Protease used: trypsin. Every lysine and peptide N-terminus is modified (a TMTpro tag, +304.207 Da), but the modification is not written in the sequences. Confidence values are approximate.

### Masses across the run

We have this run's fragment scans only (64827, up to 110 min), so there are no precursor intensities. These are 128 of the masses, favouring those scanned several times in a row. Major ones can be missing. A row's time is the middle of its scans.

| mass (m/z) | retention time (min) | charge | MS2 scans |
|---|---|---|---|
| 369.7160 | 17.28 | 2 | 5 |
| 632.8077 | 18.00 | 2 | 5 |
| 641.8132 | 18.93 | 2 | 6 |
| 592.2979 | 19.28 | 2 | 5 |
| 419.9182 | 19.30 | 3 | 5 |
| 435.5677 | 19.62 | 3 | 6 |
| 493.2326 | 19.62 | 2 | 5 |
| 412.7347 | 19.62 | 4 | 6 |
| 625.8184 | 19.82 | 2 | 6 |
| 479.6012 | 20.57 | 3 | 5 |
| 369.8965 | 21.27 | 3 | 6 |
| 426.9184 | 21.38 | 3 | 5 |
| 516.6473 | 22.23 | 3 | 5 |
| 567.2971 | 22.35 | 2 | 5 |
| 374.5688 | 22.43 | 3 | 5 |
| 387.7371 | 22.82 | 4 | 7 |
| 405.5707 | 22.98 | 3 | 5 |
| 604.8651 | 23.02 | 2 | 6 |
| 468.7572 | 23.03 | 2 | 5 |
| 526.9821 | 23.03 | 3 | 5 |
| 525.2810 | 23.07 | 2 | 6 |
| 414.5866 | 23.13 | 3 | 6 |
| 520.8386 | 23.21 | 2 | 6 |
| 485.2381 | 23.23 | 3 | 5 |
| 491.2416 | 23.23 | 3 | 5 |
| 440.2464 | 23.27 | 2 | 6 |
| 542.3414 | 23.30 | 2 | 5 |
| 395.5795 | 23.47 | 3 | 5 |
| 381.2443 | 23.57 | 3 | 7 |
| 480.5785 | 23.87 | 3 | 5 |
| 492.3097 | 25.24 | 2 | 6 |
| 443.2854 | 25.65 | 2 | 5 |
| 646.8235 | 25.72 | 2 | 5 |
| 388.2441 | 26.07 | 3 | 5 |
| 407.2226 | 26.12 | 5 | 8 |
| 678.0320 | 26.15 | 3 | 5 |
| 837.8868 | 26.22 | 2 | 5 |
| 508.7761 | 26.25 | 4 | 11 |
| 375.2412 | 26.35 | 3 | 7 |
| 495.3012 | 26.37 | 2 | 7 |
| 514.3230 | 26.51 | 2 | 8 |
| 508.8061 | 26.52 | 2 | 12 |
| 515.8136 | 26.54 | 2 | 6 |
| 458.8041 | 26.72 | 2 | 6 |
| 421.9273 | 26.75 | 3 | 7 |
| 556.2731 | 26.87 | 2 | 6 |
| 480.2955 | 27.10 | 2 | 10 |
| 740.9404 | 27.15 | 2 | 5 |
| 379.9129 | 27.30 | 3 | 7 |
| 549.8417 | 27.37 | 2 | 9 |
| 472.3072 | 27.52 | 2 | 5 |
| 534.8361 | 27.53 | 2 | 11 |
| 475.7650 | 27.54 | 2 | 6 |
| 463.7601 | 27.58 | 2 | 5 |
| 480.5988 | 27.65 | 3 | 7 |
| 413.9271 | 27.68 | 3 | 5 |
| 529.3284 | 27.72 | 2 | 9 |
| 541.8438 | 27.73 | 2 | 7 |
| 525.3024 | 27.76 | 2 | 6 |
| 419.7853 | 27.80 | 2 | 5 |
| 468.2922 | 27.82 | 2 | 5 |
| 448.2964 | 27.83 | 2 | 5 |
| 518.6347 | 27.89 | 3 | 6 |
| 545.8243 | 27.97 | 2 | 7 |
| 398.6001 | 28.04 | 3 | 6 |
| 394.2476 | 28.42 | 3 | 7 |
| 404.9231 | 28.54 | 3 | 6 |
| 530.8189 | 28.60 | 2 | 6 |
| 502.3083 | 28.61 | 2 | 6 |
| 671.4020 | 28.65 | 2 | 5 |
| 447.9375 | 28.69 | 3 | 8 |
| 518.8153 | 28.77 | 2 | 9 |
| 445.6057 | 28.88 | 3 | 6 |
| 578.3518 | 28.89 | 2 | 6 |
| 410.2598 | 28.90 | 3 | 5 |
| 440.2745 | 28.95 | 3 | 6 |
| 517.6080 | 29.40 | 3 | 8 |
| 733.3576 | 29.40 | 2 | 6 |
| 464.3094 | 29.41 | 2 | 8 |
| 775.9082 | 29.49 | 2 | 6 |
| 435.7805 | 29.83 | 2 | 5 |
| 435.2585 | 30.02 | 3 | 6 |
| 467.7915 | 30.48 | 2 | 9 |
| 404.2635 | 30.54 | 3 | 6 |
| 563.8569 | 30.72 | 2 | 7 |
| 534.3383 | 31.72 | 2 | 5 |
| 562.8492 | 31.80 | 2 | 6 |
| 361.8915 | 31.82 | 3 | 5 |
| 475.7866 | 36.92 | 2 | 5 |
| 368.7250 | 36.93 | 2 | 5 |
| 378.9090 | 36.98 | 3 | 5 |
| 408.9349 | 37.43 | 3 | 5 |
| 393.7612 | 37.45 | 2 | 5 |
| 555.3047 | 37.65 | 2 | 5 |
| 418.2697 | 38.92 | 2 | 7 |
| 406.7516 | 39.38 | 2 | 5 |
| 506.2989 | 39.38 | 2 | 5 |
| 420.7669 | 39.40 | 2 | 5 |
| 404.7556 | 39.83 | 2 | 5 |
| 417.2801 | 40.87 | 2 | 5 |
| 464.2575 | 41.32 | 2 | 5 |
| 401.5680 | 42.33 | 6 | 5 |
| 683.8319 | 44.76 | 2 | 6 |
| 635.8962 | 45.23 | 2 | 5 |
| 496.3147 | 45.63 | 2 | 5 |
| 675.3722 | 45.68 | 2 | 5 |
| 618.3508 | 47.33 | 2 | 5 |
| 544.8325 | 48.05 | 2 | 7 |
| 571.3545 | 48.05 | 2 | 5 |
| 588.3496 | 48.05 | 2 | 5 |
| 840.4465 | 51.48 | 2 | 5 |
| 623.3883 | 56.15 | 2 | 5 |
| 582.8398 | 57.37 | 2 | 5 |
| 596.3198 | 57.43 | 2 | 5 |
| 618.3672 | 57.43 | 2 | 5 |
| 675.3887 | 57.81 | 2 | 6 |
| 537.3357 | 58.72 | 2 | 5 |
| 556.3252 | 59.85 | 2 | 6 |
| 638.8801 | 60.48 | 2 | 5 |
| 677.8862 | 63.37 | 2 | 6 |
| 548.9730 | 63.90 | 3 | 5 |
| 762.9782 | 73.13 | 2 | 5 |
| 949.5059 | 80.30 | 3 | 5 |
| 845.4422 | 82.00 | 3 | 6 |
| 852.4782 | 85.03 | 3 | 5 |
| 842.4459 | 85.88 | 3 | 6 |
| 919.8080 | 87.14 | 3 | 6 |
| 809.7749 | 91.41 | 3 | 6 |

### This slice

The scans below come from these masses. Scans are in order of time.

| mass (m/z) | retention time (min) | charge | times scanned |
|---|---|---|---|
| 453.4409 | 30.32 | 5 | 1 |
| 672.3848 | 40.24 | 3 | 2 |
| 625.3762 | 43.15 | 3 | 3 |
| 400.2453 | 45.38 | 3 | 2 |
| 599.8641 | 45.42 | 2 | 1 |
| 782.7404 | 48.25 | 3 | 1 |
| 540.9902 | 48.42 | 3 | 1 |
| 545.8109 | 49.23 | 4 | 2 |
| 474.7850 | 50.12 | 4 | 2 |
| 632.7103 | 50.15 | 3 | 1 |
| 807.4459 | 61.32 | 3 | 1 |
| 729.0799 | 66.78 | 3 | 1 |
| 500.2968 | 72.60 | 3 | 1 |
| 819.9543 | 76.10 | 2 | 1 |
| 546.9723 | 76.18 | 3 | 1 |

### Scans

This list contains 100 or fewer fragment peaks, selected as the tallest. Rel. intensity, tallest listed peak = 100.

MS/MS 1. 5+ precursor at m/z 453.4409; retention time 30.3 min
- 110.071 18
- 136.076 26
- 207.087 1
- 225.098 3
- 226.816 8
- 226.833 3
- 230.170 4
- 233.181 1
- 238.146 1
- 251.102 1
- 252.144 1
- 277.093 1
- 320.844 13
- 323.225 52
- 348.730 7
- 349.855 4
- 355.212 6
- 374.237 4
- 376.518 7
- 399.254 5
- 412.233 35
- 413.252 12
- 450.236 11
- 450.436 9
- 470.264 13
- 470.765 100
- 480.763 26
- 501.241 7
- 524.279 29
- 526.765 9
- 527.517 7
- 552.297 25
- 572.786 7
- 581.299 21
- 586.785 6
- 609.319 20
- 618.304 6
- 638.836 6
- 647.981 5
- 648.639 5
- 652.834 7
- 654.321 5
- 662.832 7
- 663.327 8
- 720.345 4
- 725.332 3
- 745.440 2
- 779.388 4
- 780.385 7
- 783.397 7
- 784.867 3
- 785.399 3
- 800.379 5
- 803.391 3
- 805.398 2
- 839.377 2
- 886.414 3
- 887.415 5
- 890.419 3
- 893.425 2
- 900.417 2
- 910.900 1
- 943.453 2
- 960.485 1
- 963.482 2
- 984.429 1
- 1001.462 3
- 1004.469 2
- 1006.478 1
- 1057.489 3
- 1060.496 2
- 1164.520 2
Explained peaks: no assignments
Suggested sequence: unknown

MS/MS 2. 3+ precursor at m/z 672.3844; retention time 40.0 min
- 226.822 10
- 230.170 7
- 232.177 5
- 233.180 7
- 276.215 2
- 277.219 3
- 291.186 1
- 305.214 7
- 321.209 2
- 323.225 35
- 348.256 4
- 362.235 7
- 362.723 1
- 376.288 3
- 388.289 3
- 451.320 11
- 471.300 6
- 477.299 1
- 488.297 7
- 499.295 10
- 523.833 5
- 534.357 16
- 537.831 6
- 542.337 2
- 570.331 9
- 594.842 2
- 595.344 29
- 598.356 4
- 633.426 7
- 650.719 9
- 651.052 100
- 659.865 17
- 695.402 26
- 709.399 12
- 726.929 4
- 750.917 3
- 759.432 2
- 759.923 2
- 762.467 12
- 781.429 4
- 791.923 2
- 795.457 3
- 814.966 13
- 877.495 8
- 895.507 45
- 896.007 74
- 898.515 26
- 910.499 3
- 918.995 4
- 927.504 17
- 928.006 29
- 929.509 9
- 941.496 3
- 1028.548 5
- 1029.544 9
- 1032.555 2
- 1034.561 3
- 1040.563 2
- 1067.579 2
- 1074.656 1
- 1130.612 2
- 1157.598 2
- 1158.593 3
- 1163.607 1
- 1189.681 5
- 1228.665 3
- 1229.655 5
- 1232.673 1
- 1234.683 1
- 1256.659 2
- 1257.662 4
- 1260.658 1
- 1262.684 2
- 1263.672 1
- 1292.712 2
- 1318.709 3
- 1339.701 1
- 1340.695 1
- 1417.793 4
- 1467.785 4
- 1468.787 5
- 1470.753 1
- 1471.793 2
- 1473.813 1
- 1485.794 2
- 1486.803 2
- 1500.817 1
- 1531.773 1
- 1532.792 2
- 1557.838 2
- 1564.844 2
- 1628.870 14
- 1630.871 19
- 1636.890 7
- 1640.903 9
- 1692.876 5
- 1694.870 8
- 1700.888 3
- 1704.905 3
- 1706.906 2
Explained peaks: no assignments
Suggested sequence: unidentified

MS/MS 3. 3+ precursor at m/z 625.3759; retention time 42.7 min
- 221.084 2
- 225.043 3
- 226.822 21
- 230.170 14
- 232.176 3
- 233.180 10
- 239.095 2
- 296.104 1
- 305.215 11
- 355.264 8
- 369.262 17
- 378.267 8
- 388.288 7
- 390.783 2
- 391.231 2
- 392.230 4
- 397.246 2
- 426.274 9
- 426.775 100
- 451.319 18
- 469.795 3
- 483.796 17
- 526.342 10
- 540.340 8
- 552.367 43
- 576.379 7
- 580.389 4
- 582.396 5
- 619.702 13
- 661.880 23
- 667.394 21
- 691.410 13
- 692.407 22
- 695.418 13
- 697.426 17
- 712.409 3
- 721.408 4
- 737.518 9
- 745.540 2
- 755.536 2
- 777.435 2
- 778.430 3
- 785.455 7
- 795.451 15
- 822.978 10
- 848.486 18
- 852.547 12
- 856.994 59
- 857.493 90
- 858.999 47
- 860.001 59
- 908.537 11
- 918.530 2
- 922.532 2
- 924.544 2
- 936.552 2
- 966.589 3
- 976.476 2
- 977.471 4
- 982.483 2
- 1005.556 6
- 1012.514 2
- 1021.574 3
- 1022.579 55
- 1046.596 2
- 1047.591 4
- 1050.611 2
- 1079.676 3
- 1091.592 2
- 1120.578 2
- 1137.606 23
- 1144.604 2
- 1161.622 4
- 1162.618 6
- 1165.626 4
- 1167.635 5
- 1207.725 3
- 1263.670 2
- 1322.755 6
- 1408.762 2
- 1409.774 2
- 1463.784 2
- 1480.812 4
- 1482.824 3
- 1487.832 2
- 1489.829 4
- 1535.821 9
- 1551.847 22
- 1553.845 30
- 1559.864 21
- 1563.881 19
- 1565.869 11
Explained peaks: 451.319 (y(1) +K), 552.367 (y(2) +T), 667.394 (y(3) +D), 795.451 (y(4) +Q), 908.537 (y(5) +L), 1022.579 (y(6) +N), 1137.606 (y(7) +N(+0.98)), 737.518 (b(1) +K), 369.262 (b(1) 2+), 852.547 (b(2) +N(+0.98)), 426.775 (b(2) 2+), 966.589 (b(3) +N), 483.796 (b(3) 2+), 1079.676 (b(4) +L), 540.340 (b(4) 2+), 1207.725 (b(5) +Q), 1322.755 (b(6) +D), 661.880 (b(6) 2+), 712.409 (b(7) 2+ +T), 777.435 (y(4)-H2O), 778.430 (y(4)-NH3), 1005.556 (y(6)-NH3), 1120.578 (y(7)-NH3), 619.702 (parent-NH3 3+), 305.215 (intact tag)
Suggested sequence: KN(+0.98)NLQDTK
Reliability: 0.99

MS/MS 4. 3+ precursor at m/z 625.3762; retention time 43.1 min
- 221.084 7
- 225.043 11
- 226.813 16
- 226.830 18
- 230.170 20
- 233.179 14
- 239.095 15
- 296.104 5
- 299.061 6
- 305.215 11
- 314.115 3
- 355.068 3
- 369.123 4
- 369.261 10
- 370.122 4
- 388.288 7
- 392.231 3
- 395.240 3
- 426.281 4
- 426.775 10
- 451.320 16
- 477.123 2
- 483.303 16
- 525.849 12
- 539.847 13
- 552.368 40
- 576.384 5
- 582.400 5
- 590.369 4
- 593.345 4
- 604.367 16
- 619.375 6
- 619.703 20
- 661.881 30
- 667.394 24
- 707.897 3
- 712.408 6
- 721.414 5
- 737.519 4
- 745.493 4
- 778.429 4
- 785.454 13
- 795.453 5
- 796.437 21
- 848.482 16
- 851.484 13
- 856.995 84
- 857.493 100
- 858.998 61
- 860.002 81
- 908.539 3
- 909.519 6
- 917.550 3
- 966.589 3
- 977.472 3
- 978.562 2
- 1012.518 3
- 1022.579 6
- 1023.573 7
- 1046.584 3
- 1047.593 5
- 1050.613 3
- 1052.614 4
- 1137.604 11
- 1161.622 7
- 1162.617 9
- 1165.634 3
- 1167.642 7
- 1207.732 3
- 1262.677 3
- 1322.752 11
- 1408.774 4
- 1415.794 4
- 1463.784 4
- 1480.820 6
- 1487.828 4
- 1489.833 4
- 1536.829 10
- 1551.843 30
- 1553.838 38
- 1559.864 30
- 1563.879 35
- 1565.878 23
The same precursor as scan 3 and at about the same time. A modification may sit on another residue here, which would move the fragments between the two sites. Recurring here: scan 3's b(5), b(6), b(6) 2+, b(7) 2+, y(1), y(2), y(3) and y(7).
Explained peaks: 451.320 (y(1) +K), 552.368 (y(2) +T), 667.394 (y(3) +D), 796.437 (y(4) +Q(+0.98)), 909.519 (y(5) +L), 1023.573 (y(6) +N), 1137.604 (y(7) +N), 737.519 (b(1) +K), 369.261 (b(1) 2+), 426.281 (b(2) 2+ +N), 483.303 (b(3) 2+ +N), 539.847 (b(4) 2+ +L), 1207.732 (b(5) +Q(+0.98)), 604.367 (b(5) 2+), 1322.752 (b(6) +D), 661.881 (b(6) 2+), 712.408 (b(7) 2+ +T), 778.429 (y(4)-H2O), 619.375 (parent-H2O 3+), 619.703 (parent-NH3 3+), 305.215 (intact tag)
Suggested sequence: KNNLQ(+0.98)DTK
Reliability: 0.98

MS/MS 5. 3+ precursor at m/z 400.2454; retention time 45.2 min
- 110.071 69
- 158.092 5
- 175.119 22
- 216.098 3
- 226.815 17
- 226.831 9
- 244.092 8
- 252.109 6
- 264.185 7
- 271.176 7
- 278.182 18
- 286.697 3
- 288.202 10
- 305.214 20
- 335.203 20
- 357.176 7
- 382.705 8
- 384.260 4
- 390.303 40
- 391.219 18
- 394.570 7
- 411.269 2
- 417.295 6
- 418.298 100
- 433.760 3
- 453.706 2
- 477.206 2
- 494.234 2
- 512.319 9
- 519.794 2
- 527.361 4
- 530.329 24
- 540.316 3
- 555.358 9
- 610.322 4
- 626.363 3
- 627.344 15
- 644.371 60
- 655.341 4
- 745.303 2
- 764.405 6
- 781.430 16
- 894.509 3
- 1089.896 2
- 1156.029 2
Explained peaks: 175.119 (y(1) +R), 288.202 (y(2) +I), 530.329 (y(4) +EL), 644.371 (y(5) +N), 781.430 (y(6) +H), 391.219 (y(6) 2+), 418.298 (b(1) +I), 555.358 (b(2) +H), 278.182 (b(2) 2+), 335.203 (b(3) 2+ +N), 158.092 (y(1)-NH3), 271.176 (y(2)-NH3), 384.260 (y(3)-NH3), 512.319 (y(4)-H2O), 626.363 (y(5)-H2O), 627.344 (y(5)-NH3), 764.405 (y(6)-NH3), 382.705 (y(6)-NH3 2+), 390.303 (a(1)), 527.361 (a(2)), 394.570 (parent-NH3 3+), 216.098 (NE-CO internal), 244.092 (NE internal), 252.109 (HN internal), 357.176 (NEL internal), 494.234 (HNEL internal), 110.071 (immonium H), 305.214 (intact tag)
Suggested sequence: IHNELIR
Reliability: 0.98

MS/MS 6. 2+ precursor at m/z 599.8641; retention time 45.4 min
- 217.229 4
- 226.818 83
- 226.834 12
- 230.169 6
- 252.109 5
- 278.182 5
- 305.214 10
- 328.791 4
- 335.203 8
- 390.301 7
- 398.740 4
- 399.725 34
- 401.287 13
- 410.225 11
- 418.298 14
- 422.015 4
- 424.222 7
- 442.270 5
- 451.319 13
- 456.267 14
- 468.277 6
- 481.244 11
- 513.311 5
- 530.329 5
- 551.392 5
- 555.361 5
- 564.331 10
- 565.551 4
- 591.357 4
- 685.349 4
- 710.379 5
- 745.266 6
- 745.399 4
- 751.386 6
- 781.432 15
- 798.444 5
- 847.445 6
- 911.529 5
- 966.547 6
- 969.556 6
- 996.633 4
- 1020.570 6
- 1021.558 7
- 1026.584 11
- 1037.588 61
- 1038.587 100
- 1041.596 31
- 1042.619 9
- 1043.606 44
Same neutral mass as scan 5, at another charge and at about the same time. Recurring here: that scan's b(1), b(2), y(4) and y(6).
Explained peaks: 401.287 (y(3) +LIR), 530.329 (y(4) +E), 781.432 (y(6) +HN), 418.298 (b(1) +I), 555.361 (b(2) +H), 798.444 (b(4) +NE), 399.725 (b(4) 2+), 911.529 (b(5) +L), 456.267 (b(5) 2+), 390.301 (a(1)), 591.357 (parent-NH3 2+), 305.214 (intact tag)
Suggested sequence: IHNELIR
Reliability: 0.95

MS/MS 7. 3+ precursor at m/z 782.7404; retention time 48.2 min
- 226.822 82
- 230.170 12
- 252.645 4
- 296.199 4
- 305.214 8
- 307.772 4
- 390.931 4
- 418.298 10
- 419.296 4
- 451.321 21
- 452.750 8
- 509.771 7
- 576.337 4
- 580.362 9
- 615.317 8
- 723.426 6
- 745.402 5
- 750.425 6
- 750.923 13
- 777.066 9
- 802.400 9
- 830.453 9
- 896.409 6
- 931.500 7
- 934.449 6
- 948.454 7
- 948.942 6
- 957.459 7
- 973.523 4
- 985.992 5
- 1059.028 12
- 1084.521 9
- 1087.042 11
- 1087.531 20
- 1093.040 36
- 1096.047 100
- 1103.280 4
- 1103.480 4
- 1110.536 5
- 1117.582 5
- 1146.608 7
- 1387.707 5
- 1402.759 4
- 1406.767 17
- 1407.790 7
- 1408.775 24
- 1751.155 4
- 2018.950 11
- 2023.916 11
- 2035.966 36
Explained peaks: 451.321 (y(1) +K), 580.362 (y(2) +E), 830.453 (y(4) +SY), 931.500 (y(5) +T), 1117.582 (y(6) +W), 985.992 (y(14) 2+), 452.750 (b(6) 2+), 509.771 (b(7) 2+ +N), 615.317 (b(9) 2+ +PN), 802.400 (b(12) 2+ +WTS), 948.454 (b(14) 2+ +YE), 576.337 (a(3)), 777.066 (parent-NH3 3+), 305.214 (intact tag)
Suggested sequence: ANNSGRNPNWTSYEK
Reliability: 0.99

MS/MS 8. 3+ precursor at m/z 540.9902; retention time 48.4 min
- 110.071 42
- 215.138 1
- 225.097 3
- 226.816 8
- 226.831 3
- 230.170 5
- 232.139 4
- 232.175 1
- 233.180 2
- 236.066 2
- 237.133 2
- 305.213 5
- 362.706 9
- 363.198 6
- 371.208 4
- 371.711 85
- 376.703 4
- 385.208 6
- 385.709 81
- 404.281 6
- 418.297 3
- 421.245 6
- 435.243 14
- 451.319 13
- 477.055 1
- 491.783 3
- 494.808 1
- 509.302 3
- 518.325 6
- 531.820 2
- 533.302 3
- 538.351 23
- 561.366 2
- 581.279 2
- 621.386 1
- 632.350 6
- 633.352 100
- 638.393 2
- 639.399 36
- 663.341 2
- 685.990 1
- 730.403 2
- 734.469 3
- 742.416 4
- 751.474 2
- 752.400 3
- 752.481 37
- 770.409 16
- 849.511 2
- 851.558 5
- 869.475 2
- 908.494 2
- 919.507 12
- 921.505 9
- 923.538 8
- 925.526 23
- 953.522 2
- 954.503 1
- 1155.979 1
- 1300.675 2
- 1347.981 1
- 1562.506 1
Explained peaks: 451.319 (y(1) +K), 538.351 (y(2) +S), 639.399 (y(3) +T), 752.481 (y(4) +L), 851.558 (y(5) +V), 494.808 (y(6) 2+ +H), 404.281 (b(1) +V), 518.325 (b(2) +N), 633.352 (b(3) +D), 770.409 (b(4) +H), 385.709 (b(4) 2+), 869.475 (b(5) +V), 435.243 (b(5) 2+), 491.783 (b(6) 2+ +L), 621.386 (y(3)-H2O), 734.469 (y(4)-H2O), 752.400 (b(4)-H2O), 376.703 (b(4)-H2O 2+), 533.302 (b(7)-H2O 2+), 742.416 (a(4)), 215.138 (LT internal), 237.133 (HV internal), 110.071 (immonium H), 305.213 (intact tag)
Suggested sequence: VNDHVLTSK
Reliability: 0.99

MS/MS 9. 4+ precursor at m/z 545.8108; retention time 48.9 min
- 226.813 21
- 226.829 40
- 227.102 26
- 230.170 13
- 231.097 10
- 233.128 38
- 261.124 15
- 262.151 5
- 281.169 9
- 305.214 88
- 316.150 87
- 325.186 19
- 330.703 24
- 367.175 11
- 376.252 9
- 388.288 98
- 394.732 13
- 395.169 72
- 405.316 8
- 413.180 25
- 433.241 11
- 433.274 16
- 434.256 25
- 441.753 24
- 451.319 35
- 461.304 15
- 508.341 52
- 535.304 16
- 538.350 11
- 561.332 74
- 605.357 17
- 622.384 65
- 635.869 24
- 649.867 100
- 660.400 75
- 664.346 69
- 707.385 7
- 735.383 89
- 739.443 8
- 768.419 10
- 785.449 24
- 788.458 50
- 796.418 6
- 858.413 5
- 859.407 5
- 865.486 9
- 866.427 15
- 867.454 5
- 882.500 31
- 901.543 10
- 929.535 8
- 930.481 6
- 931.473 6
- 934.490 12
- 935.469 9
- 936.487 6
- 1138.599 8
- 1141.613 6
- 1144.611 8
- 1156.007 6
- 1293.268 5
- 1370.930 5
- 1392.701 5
Explained peaks: 451.319 (y(1) +K), 508.341 (y(2) +G), 622.384 (y(3) +N), 785.449 (y(4) +Y), 882.500 (y(5) +P), 441.753 (y(5) 2+), 434.256 (b(1) +E), 535.304 (b(2) +T), 664.346 (b(3) +E), 735.383 (b(4) +A), 866.427 (b(5) +M), 649.867 (b(6) 2+ +K), 605.357 (y(3)-NH3), 768.419 (y(4)-NH3), 433.241 (y(5)-NH3 2+), 707.385 (a(4)), 305.214 (intact tag)
Suggested sequence: ETEAMKPYNGK
Reliability: 0.99

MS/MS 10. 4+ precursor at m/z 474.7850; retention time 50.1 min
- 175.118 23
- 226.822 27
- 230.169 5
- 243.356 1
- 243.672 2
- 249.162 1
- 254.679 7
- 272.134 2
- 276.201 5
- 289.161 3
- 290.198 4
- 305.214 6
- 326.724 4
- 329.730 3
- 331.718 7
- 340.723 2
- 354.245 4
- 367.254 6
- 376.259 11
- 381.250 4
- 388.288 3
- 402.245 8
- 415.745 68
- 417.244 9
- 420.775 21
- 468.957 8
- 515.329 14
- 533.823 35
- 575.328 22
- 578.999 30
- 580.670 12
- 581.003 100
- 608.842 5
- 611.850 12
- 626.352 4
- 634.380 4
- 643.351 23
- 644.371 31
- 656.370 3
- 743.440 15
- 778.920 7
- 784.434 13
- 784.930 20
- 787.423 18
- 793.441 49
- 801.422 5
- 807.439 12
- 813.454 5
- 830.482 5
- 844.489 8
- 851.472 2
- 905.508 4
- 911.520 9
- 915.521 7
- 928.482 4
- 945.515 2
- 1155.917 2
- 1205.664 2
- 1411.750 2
Explained peaks: 175.118 (y(1) +R), 417.244 (y(3) +LE), 830.482 (y(7)), 415.745 (y(7) 2+), 945.515 (y(8) +D), 533.823 (b(4) 2+), 643.351 (y(5)-NH3), 813.454 (y(7)-NH3), 928.482 (y(8)-NH3), 305.214 (intact tag)
Suggested sequence: VDKDAVSRLER
Reliability: 0.90

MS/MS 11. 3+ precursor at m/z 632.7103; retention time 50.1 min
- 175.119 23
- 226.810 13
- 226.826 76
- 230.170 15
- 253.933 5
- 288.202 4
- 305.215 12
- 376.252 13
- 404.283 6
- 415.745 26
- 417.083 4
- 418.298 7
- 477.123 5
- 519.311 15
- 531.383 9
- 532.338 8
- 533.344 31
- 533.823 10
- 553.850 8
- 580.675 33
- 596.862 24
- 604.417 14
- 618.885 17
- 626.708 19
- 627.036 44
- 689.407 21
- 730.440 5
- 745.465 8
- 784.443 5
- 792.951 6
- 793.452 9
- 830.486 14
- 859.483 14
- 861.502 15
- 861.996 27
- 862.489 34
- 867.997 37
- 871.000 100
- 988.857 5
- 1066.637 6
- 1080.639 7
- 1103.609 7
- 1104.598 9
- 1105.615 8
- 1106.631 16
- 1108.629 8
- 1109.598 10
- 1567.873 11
Same neutral mass as scan 10, in a different charge state and at about the same time. The peaks in common include that scan's b(4) 2+, y(1), y(7) and y(7) 2+.
Explained peaks: 175.119 (y(1) +R), 830.486 (y(7)), 415.745 (y(7) 2+), 689.407 (y(9) 2+ +KD), 404.283 (b(1) +V), 519.311 (b(2) +D), 1066.637 (b(4) +KD), 533.823 (b(4) 2+), 618.885 (b(6) 2+ +AV), 861.502 (b(10) 2+), 626.708 (parent-H2O 3+), 627.036 (parent-NH3 3+), 305.215 (intact tag), 861.996 (b(10) 2+ M+1)
Suggested sequence: VDKDAVSRLER
Reliability: 0.99

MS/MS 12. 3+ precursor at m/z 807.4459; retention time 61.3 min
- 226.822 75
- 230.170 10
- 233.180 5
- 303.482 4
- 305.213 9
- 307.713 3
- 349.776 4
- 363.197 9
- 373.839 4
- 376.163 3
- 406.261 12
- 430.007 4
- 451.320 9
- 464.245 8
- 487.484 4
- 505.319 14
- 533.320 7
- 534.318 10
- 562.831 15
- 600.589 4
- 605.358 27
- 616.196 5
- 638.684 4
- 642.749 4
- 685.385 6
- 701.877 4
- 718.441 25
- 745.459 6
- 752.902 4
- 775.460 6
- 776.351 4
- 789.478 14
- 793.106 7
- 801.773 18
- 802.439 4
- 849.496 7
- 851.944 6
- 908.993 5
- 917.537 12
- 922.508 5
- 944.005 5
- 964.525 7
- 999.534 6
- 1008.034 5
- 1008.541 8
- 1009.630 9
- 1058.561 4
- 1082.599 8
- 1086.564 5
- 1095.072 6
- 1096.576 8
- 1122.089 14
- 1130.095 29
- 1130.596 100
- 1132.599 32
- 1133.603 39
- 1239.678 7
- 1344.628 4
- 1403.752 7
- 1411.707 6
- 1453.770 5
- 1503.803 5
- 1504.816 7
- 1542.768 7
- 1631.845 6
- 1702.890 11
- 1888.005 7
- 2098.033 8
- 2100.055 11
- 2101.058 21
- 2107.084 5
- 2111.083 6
Explained peaks: 363.197 (y(3) +STR), 464.245 (y(4) +T), 1009.630 (y(6) +KL), 505.319 (y(6) 2+), 562.831 (y(7) 2+ +D), 1239.678 (y(8) +D), 701.877 (y(9) 2+ +Y), 1503.803 (y(10) +T), 1631.845 (y(11) +Q), 1702.890 (y(12) +A), 851.944 (y(12) 2+), 944.005 (y(14) 2+ +AL), 1008.034 (y(15) 2+ +Q), 406.261 (b(1) +T), 534.318 (b(2) +Q), 605.358 (b(3) +A), 718.441 (b(4) +L), 789.478 (b(5) +A), 917.537 (b(6) +Q), 1411.707 (b(10)), 922.508 (b(11) 2+ +K), 999.534 (y(15)-NH3 2+), 801.773 (parent-NH3 3+), 305.213 (intact tag), 1008.541 (y(15) 2+ M+1), 1504.816 (y(10) M+1)
Suggested sequence: TQALAQTYDDKLTSTR
Reliability: 0.99

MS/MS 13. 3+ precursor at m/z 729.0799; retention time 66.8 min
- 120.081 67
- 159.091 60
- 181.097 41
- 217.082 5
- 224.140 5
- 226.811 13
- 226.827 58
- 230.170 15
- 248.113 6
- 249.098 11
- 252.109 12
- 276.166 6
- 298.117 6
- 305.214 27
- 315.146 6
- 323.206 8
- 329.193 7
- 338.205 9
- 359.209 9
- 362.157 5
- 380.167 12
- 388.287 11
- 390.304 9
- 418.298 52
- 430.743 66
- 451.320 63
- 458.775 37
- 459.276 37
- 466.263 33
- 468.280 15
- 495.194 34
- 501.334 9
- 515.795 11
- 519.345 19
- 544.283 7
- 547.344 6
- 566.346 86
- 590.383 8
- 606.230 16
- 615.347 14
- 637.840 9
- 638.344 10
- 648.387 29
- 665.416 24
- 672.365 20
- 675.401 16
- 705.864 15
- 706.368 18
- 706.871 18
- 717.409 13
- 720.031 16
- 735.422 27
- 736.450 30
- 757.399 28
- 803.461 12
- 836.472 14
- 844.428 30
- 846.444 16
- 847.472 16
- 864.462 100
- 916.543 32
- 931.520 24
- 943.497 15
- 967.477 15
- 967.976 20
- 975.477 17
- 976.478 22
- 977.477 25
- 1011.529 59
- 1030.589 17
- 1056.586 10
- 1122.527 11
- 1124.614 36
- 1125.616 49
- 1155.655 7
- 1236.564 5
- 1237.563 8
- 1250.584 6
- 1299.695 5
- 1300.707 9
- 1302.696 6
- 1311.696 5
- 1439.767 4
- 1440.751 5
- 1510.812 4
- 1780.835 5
Explained peaks: 329.193 (y(3) +PGR), 544.283 (y(5) +QS), 757.399 (y(8) +GGV), 844.428 (y(9) +S), 943.497 (y(10) +V), 1056.586 (y(11) +L), 1155.655 (y(12) +V), 418.298 (b(1) +L), 547.344 (b(2) +E), 675.401 (b(3) +Q), 803.461 (b(4) +Q), 931.520 (b(6) +GA), 1030.589 (b(7) +V), 390.304 (a(1)), 519.345 (a(2)), 305.214 (intact tag)
Suggested sequence: LEQQGAVVLVSGGVQSPGR
Reliability: 0.90

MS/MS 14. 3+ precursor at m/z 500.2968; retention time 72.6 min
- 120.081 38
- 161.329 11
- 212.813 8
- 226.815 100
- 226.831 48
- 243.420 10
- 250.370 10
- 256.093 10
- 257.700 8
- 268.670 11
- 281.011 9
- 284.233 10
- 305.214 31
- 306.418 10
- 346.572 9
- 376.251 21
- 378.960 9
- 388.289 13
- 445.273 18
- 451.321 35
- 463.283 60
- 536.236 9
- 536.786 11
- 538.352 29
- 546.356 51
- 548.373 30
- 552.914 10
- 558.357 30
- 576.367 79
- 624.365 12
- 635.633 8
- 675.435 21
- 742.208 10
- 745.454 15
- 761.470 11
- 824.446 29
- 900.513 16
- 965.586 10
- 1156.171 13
Explained peaks: no assignments
Suggested sequence: unidentified

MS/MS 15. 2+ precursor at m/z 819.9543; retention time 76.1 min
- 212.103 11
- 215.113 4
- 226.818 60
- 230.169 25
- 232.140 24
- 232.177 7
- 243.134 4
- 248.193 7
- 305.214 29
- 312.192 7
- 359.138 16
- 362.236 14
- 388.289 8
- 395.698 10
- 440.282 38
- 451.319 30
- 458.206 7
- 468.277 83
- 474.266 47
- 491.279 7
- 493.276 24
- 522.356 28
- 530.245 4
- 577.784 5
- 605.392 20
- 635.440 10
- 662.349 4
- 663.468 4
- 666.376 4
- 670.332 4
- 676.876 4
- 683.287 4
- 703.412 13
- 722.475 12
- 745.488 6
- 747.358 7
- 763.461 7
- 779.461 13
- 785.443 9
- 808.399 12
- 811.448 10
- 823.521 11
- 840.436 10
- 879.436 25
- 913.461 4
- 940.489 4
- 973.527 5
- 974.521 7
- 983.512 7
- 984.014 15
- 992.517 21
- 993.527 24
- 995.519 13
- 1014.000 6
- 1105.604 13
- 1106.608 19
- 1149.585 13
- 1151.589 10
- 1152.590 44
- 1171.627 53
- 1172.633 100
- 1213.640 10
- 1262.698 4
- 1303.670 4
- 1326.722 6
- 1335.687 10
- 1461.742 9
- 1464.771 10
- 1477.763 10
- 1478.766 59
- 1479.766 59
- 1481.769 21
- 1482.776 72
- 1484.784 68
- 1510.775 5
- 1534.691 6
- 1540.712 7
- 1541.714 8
Explained peaks: 232.140 (y(2) +GR), 474.266 (y(4) +LE), 747.358 (y(7) +ASD), 973.527 (y(9) +IL), 1171.627 (y(11) +PT), 468.277 (b(1) +Y), 666.376 (b(3) +PT), 779.461 (b(4) +I), 215.113 (y(2)-NH3), 440.282 (a(1)), 312.192 (PTI internal), 305.214 (intact tag)
Suggested sequence: YPTILASDLEGR
Reliability: 0.99

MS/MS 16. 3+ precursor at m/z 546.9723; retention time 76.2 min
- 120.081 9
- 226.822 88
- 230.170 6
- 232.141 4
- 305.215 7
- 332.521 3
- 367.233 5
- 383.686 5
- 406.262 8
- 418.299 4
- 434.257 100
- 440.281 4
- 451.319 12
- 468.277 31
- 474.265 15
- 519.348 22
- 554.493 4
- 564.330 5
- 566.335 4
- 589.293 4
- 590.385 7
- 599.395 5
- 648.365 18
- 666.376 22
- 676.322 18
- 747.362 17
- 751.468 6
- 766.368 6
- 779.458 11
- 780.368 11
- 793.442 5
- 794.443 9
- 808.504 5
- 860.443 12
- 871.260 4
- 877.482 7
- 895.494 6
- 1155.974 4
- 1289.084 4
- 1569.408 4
Same neutral mass as scan 15, in a different charge state and at about the same time. The peaks in common include that scan's b(1), b(3), b(4), y(2), y(4) and y(7).
Explained peaks: 232.141 (y(2) +GR), 474.265 (y(4) +LE), 589.293 (y(5) +D), 676.322 (y(6) +S), 747.362 (y(7) +A), 860.443 (y(8) +L), 468.277 (b(1) +Y), 666.376 (b(3) +PT), 779.458 (b(4) +I), 648.365 (b(3)-H2O), 440.281 (a(1)), 751.468 (a(4)), 305.215 (intact tag)
Suggested sequence: YPTILASDLEGR
Reliability: 0.99

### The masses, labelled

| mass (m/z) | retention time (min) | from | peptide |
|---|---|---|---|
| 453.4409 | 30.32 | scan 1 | unassigned |
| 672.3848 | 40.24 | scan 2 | unassigned |
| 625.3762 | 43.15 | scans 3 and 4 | KN(+0.98)NLQDTK |
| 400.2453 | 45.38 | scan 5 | IHNELIR |
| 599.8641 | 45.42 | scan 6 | IHNELIR |
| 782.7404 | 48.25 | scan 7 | ANNSGRNPNWTSYEK |
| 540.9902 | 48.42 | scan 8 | VNDHVLTSK |
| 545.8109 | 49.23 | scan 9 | ETEAMKPYNGK |
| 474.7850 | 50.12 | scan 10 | VDKDAVSRLER |
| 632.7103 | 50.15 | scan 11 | VDKDAVSRLER |
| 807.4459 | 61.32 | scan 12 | TQALAQTYDDKLTSTR |
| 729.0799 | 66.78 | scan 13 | LEQQGAVVLVSGGVQSPGR |
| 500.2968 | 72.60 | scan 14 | unassigned |
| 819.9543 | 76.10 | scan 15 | YPTILASDLEGR |
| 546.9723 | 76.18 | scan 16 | YPTILASDLEGR |